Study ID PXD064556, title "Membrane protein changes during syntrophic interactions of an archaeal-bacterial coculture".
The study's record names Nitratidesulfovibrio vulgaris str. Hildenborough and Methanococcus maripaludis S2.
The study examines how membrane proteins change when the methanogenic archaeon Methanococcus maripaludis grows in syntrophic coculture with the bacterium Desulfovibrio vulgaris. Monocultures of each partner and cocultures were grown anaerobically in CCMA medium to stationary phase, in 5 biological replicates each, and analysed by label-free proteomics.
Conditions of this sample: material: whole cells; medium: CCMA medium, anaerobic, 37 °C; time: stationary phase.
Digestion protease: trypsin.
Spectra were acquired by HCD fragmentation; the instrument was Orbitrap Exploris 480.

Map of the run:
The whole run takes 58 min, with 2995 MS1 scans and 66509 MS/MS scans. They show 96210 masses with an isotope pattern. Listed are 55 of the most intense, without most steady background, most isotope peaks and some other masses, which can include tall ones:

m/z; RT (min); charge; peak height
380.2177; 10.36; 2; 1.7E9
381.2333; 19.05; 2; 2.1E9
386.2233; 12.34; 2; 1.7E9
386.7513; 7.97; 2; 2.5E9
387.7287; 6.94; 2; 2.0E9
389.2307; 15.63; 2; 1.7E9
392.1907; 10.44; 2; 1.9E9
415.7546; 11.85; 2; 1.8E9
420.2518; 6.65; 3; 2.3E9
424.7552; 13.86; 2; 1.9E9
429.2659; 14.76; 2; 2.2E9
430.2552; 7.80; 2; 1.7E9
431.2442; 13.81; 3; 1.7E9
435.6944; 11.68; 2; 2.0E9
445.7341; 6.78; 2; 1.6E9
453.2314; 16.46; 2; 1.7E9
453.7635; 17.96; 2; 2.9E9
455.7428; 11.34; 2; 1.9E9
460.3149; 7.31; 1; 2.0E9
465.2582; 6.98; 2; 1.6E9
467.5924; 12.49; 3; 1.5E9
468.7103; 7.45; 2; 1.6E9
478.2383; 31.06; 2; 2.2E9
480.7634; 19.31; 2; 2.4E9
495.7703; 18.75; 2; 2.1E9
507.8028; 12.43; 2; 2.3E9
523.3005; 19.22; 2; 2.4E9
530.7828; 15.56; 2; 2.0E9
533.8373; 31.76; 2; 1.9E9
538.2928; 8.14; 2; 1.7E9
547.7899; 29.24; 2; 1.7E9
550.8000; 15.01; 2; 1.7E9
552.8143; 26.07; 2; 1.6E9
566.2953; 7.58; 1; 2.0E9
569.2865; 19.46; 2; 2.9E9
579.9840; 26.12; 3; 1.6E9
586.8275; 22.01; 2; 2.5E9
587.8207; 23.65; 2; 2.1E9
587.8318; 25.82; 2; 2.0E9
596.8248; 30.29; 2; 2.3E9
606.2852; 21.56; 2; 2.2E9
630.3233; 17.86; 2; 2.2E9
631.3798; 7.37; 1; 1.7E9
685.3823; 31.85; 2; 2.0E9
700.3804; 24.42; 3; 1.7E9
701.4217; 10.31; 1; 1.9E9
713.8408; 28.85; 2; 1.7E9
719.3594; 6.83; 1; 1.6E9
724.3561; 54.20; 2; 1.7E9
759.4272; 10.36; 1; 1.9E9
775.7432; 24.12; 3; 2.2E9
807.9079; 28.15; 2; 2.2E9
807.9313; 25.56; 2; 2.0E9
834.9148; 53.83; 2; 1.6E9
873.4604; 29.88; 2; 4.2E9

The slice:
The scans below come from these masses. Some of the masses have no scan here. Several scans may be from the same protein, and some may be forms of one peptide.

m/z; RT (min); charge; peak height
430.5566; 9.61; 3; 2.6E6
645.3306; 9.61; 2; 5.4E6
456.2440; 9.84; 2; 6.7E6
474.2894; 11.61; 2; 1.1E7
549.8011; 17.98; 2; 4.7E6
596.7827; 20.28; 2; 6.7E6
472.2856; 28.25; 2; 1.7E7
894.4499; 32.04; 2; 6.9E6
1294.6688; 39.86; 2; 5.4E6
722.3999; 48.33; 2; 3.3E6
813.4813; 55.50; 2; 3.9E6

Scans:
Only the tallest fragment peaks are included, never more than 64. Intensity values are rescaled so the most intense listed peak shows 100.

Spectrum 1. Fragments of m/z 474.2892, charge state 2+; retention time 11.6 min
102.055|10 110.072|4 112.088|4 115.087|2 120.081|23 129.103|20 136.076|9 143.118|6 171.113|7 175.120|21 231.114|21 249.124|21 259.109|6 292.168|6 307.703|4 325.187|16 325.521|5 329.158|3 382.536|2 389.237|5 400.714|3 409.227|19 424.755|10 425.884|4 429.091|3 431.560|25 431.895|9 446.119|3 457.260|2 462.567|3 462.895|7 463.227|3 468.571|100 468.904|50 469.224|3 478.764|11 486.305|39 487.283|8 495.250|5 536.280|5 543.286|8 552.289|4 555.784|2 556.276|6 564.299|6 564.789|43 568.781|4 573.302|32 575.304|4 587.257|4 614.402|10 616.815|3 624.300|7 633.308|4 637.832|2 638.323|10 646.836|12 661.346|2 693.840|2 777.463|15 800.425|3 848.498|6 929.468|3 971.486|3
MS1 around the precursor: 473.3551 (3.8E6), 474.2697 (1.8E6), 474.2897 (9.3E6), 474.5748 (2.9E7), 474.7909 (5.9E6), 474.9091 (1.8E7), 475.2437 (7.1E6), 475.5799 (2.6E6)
Ion assignments: 175.120 y1, 486.305 y4, 614.402 y5, 307.703 y5++, 777.463 y6, 389.237 y6++, 848.498 y7, 424.755 y7++, 171.113 b2, 143.118 a2, 112.088 immonium R-NH3, 136.076 immonium Y
Rank 1: VAYKPTLR (fairly high)
From: ABC transporter, ATP-binding protein/permease protein (DVU_1017, Q72DB2, Nitratidesulfovibrio vulgaris)

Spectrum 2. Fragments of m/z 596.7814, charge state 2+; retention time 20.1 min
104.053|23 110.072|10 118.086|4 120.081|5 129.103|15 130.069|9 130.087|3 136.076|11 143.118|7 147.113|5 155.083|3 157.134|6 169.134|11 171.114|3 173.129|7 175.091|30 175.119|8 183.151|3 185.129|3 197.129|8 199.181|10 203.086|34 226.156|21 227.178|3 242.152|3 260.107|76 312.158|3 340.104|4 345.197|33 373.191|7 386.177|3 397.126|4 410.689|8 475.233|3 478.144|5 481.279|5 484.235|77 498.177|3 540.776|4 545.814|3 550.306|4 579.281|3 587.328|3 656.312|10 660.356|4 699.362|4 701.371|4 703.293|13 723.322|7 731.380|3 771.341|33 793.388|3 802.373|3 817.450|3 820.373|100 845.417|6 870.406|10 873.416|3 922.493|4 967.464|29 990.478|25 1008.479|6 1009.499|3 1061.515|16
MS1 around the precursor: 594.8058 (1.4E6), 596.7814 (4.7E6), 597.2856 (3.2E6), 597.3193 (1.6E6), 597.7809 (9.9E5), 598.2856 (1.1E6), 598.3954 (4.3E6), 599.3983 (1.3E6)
Ion assignments: -
Rank 1: unidentified

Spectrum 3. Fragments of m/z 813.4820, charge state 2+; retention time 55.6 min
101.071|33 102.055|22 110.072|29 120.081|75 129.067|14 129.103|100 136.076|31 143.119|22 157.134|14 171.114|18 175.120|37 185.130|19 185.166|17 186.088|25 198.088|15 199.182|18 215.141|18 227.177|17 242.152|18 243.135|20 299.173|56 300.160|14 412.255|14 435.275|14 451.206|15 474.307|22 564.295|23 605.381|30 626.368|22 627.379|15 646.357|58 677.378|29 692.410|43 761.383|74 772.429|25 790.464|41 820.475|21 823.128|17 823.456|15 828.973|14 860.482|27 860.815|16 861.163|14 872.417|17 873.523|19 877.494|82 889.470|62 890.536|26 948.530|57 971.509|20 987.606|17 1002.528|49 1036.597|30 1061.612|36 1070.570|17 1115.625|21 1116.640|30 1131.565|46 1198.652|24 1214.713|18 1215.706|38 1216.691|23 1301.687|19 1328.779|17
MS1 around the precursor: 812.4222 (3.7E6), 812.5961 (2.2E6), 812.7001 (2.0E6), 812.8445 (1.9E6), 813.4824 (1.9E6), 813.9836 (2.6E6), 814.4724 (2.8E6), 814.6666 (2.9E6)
Ion assignments: 1115.625 y10, 1214.713 y11, 186.088 b2, 299.173 b3, 412.255 b4, 129.103 y1-H2O, 102.055 immonium E
Rank 1: NALLVEIINGLETVK (fairly high)
From: ABC transporter, ATP-binding protein/permease protein (DVU_1017, Q72DB2, Nitratidesulfovibrio vulgaris)

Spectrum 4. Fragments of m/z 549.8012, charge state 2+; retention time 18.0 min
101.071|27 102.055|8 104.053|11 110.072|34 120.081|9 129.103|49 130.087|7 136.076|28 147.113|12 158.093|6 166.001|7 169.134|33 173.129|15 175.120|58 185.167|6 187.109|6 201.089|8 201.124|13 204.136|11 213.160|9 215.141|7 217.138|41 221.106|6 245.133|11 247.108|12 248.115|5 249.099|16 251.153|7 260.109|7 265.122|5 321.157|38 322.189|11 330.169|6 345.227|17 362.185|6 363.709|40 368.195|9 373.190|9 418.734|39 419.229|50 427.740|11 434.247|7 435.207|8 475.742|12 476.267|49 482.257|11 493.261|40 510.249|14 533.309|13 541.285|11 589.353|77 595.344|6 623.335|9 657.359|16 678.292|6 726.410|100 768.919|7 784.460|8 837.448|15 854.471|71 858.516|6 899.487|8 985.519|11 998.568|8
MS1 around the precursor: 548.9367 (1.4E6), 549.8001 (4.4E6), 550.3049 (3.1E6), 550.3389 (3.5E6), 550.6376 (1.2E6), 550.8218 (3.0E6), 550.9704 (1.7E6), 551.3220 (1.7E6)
Ion assignments: 175.120 y1, 345.227 y3, 476.267 y4, 589.353 y5, 726.410 y6, 363.709 y6++, 854.471 y7, 427.740 y7++, 985.519 y8, 493.261 y8++, 245.133 b2, 373.190 b3, 510.249 b4, 623.335 b5, 158.093 y1-NH3, 837.448 y7-NH3, 419.229 y7-NH3++, 217.138 a2, 482.257 a4, 595.344 a5, 541.285 p-NH3++, 251.153 int HL, 260.109 int MQ, 101.071 immonium Q, 104.053 immonium M, 110.072 immonium H
Rank 1: LMQHLMAVR (high)
From: ABC transporter, ATP-binding protein/permease protein (DVU_1017, Q72DB2, Nitratidesulfovibrio vulgaris)

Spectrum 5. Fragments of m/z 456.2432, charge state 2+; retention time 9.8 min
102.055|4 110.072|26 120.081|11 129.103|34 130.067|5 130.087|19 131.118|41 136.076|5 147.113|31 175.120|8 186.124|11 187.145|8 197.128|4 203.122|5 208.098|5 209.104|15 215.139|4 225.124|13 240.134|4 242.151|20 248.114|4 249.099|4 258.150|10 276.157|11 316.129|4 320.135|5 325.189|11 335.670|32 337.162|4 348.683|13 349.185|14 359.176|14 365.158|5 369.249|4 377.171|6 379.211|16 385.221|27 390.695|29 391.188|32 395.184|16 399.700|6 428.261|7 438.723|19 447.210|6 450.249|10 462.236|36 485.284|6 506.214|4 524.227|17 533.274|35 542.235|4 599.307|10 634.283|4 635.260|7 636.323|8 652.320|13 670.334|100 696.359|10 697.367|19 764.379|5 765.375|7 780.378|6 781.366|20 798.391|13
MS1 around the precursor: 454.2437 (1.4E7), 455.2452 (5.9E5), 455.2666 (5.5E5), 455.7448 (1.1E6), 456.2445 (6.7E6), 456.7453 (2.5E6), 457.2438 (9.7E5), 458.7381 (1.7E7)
Ion assignments: 147.113 y1, 276.157 y2, 462.236 y3, 533.274 y4, 670.334 y5, 335.670 y5++, 798.391 y6, 399.700 y6++, 242.151 b2, 379.211 b3, 450.249 b4, 636.323 b5, 765.375 b6, 129.103 y1-H2O, 130.087 y1-NH3, 652.320 y5-H2O, 780.378 y6-H2O, 781.366 y6-NH3, 390.695 y6-H2O++, 391.188 y6-NH3++, 225.124 b2-NH3, 209.104 int HA, 316.129 int WE, 337.162 int QHA, 395.184 int HAW, 524.227 int HAWE, 102.055 immonium E, 110.072 immonium H
Rank 1: LQHAWEK (high)
From: ABC transporter, ATP-binding protein/permease protein (DVU_1017, Q72DB2, Nitratidesulfovibrio vulgaris)

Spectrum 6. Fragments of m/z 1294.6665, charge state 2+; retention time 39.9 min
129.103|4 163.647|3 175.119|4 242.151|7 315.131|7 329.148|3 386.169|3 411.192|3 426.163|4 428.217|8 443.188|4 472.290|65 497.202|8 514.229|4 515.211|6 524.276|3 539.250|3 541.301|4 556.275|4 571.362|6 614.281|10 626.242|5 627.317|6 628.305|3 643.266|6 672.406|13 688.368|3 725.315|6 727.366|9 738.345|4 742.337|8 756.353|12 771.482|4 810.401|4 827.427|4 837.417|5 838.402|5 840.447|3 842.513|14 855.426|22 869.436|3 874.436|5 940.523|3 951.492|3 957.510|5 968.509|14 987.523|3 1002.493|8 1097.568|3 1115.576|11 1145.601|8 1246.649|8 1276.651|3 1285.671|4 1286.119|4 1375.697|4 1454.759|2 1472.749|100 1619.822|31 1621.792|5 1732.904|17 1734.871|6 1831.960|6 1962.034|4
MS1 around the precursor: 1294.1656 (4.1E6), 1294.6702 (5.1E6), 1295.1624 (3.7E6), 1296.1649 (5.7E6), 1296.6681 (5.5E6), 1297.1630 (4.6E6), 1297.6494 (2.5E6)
Ion assignments: 175.119 y1, 472.290 y4, 571.362 y5, 672.406 y6, 771.482 y7, 842.513 y8, 1145.601 y11, 1246.649 y12, 1375.697 y13, 1472.749 y14, 1619.822 y15, 1732.904 y16, 1831.960 y17, 242.151 b2, 428.217 b4, 556.275 b5, 627.317 b6, 756.353 b7, 855.426 b8, 968.509 b9, 1115.576 b10, 940.523 y9-NH3, 411.192 b4-NH3, 539.250 b5-NH3, 738.345 b7-H2O, 837.417 b8-H2O, 838.402 b8-NH3, 951.492 b9-NH3, 1097.568 b10-H2O, 827.427 a8, 315.131 int QGE, 329.148 int EQA, 386.169 int GEQA, 443.188 int QGEQ
Rank 1: IQGEQAEVLFPETGMDAVTVPLSR with an M+1 precursor (high)
From: ABC transporter, ATP-binding protein/permease protein (DVU_1017, Q72DB2, Nitratidesulfovibrio vulgaris)

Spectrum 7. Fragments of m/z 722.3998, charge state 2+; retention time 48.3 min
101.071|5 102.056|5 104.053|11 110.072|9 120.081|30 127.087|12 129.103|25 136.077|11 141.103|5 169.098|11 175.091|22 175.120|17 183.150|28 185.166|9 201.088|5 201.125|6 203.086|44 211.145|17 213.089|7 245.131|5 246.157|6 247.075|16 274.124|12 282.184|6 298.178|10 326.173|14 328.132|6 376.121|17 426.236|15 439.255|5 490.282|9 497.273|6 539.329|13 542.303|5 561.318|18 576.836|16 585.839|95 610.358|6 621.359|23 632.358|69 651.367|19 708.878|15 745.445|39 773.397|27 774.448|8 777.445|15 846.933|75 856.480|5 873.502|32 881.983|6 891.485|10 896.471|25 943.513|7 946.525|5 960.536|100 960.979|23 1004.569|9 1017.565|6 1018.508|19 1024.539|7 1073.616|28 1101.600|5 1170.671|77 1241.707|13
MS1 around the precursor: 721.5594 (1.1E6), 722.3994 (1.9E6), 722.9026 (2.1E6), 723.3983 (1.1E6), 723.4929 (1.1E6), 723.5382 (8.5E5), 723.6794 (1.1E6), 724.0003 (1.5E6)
Ion assignments: 175.120 y1, 246.157 y2, 490.282 y4, 561.318 y5, 632.358 y6, 745.445 y7, 873.502 y8, 960.536 y9, 1073.616 y10, 1170.671 y11, 585.839 y11++, 1241.707 y12, 621.359 y12++, 203.086 b2, 274.124 b3, 856.480 y8-NH3, 943.513 y9-NH3, 576.836 y11-H2O++, 175.091 a2, 141.103 int AP-CO, 169.098 int AP, 183.150 int PL-CO, 201.125 int LS, 211.145 int PL, 245.131 int ML, 282.184 int APL, 298.178 int PLS, 426.236 int PLSQ, 610.358 int PLSQIA, 101.071 immonium Q, 104.053 immonium M
Rank 1: AMAPLSQIAAMLAR (high)
From: ABC transporter, ATP-binding protein/permease protein (DVU_1017, Q72DB2, Nitratidesulfovibrio vulgaris)

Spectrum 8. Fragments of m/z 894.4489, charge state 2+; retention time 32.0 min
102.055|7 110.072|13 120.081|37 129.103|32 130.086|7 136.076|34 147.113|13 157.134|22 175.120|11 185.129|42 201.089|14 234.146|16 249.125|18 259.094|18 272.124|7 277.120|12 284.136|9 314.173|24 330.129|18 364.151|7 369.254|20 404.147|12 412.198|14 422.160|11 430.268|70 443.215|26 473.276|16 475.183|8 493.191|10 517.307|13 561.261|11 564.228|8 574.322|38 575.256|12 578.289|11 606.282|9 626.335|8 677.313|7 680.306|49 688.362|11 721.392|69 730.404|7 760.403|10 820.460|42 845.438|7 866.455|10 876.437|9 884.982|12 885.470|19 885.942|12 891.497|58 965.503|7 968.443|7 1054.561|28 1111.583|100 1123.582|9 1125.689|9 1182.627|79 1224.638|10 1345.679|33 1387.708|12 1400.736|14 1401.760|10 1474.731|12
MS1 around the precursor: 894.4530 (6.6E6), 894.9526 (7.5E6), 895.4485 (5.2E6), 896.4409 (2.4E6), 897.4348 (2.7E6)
Ion assignments: 147.113 y1, 234.146 y2, 430.268 y4, 574.322 y6, 721.392 y7, 820.460 y8, 891.497 y9, 1054.561 y10, 1111.583 y11, 1182.627 y12, 1345.679 y13, 1474.731 y14, 185.129 b2, 314.173 b3, 443.215 b4, 606.282 b5, 677.313 b6, 968.443 b9, 129.103 y1-H2O, 130.086 y1-NH3, 157.134 a2, 885.942 p-NH3++, 201.089 int AE, 259.094 int EE, 330.129 int AEE, 364.151 int EYA, 404.147 int EEY-H2O, 422.160 int EEY, 493.191 int AEEY, 102.055 immonium E, 120.081 immonium F, 136.076 immonium Y
Rank 1: LAEEYAGYAVFGSPVSK (high)
From: ABC transporter, ATP-binding protein/permease protein (DVU_1017, Q72DB2, Nitratidesulfovibrio vulgaris)

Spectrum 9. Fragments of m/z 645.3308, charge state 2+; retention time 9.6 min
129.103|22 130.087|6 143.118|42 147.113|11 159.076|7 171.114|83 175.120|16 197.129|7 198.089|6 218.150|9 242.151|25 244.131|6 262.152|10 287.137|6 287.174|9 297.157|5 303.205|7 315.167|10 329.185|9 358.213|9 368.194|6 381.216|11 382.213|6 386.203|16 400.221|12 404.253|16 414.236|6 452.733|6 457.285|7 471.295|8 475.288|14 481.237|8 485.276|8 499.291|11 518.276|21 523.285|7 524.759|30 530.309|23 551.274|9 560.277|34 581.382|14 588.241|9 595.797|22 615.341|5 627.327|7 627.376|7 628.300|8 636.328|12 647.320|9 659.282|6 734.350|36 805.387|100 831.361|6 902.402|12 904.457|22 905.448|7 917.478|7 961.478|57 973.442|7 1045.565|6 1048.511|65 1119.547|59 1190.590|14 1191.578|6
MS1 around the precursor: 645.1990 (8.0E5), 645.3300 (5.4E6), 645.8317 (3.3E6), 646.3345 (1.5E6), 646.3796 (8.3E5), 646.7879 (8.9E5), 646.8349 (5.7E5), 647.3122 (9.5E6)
Ion assignments: 147.113 y1, 218.150 y2, 381.216 y3, 518.276 y4, 647.320 y5, 734.350 y6, 805.387 y7, 904.457 y8, 452.733 y8++, 961.478 y9, 1048.511 y10, 524.759 y10++, 1119.547 y11, 560.277 y11++, 1190.590 y12, 595.797 y12++, 171.114 b2, 242.151 b3, 329.185 b4, 386.203 b5, 485.276 b6, 129.103 y1-H2O, 130.087 y1-NH3, 551.274 y11-H2O++, 368.194 b5-H2O, 143.118 a2, 358.213 a5, 636.328 p-H2O++, 159.076 int AS, 244.131 int SGV, 287.137 int AASG, 315.167 int ASGV
Rank 1: VAASGVASEHYAK (high)
From: ABC transporter, ATP-binding protein/permease protein (DVU_1017, Q72DB2, Nitratidesulfovibrio vulgaris)

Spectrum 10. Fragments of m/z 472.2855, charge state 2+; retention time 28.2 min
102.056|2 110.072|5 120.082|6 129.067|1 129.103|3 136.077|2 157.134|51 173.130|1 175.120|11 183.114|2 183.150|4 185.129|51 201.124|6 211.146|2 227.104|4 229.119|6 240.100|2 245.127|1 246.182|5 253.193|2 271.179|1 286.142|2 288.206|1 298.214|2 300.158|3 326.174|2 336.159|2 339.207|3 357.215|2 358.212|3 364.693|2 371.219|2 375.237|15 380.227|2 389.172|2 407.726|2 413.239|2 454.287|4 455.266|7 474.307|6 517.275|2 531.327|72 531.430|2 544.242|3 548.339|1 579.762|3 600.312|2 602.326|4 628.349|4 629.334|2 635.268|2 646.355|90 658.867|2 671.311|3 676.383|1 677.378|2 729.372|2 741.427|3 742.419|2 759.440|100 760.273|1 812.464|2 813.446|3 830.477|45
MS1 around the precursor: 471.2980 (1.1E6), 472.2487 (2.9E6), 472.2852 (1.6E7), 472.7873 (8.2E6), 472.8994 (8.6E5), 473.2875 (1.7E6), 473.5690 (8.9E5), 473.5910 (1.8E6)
Ion assignments: 175.120 y1, 288.206 y2, 375.237 y3, 474.307 y4, 531.327 y5, 646.355 y6, 759.440 y7, 380.227 y7++, 830.477 y8, 185.129 b2, 298.214 b3, 413.239 b4, 271.179 y2-NH3, 358.212 y3-NH3, 628.349 y6-H2O, 629.334 y6-NH3, 741.427 y7-H2O, 742.419 y7-NH3, 371.219 y7-H2O++, 812.464 y8-H2O, 813.446 y8-NH3, 157.134 a2, 173.130 int SL-CO, 183.114 int SL-H2O, 201.124 int SL, 229.119 int LD, 286.142 int LDG, 300.158 int ALD, 357.215 int GVSL
Rank 1: LALDGVSLR (high)
From: ABC transporter, ATP-binding protein/permease protein (DVU_1017, Q72DB2, Nitratidesulfovibrio vulgaris)

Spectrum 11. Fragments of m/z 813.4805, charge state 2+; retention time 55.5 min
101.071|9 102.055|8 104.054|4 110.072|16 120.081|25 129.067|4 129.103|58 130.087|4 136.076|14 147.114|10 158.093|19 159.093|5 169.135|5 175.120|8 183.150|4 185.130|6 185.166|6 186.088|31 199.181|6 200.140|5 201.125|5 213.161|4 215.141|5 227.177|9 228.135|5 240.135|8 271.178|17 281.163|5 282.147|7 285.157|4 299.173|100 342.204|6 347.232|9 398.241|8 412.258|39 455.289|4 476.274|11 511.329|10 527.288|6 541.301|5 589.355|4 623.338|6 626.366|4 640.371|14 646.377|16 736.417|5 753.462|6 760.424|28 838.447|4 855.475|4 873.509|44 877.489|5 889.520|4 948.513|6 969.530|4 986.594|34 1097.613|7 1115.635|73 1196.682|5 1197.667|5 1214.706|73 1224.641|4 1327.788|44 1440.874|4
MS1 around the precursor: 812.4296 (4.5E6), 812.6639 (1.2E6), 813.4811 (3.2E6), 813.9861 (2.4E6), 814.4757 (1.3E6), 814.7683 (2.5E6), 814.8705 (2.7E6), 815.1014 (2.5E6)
Same precursor as scan 3 and at about the same time. The peaks in common include that scan's b2, b3, b4, y10 and y11.
Ion assignments: 147.114 y1, 347.232 y3, 476.274 y4, 589.355 y5, 646.377 y6, 760.424 y7, 873.509 y8, 986.594 y9, 1115.635 y10, 1214.706 y11, 1327.788 y12, 1440.874 y13, 186.088 b2, 299.173 b3, 412.258 b4, 511.329 b5, 640.371 b6, 129.103 y1-H2O, 130.087 y1-NH3, 281.163 b3-H2O, 282.147 b3-NH3, 623.338 b6-NH3, 158.093 a2, 271.178 a3, 185.130 int AL, 185.166 int LV-CO, 199.181 int LL-CO, 200.140 int IN-CO, 201.125 int TV, 213.161 int LV, 227.177 int LL, 228.135 int IN, 285.157 int ING, 342.204 int LVE, 398.241 int IING, 455.289 int LLVE, 102.055 immonium E
Rank 1: NALLVEIINGLETVK (high)
From: ABC transporter, ATP-binding protein/permease protein (DVU_1017, Q72DB2, Nitratidesulfovibrio vulgaris)

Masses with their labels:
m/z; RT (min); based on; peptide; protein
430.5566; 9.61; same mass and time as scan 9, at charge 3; VAASGVASEHYAK; ABC transporter, ATP-binding protein/permease protein (Q72DB2)
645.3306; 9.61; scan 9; VAASGVASEHYAK; ABC transporter, ATP-binding protein/permease protein (Q72DB2)
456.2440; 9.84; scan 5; LQHAWEK; ABC transporter, ATP-binding protein/permease protein (Q72DB2)
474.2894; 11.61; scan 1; VAYKPTLR; ABC transporter, ATP-binding protein/permease protein (Q72DB2)
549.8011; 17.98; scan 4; LMQHLMAVR; ABC transporter, ATP-binding protein/permease protein (Q72DB2)
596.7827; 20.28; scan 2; unassigned; -
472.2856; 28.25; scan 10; LALDGVSLR; ABC transporter, ATP-binding protein/permease protein (Q72DB2)
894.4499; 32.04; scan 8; LAEEYAGYAVFGSPVSK; ABC transporter, ATP-binding protein/permease protein (Q72DB2)
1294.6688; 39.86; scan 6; IQGEQAEVLFPETGMDAVTVPLSR with an M+1 precursor; ABC transporter, ATP-binding protein/permease protein (Q72DB2)
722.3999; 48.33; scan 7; AMAPLSQIAAMLAR; ABC transporter, ATP-binding protein/permease protein (Q72DB2)
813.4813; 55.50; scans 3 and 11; NALLVEIINGLETVK; ABC transporter, ATP-binding protein/permease protein (Q72DB2)

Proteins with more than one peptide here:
- Scans 1, 3, 4, 5, 6, 7, 8, 9, 10 and 11: 9 peptides of ABC transporter, ATP-binding protein/permease protein (DVU_1017, Q72DB2, Nitratidesulfovibrio vulgaris). These scans cover residues 26-38, 110-117, 141-181, 286-294, 384-398, 406-412, 474-487 and 539-547 of its 776 residues.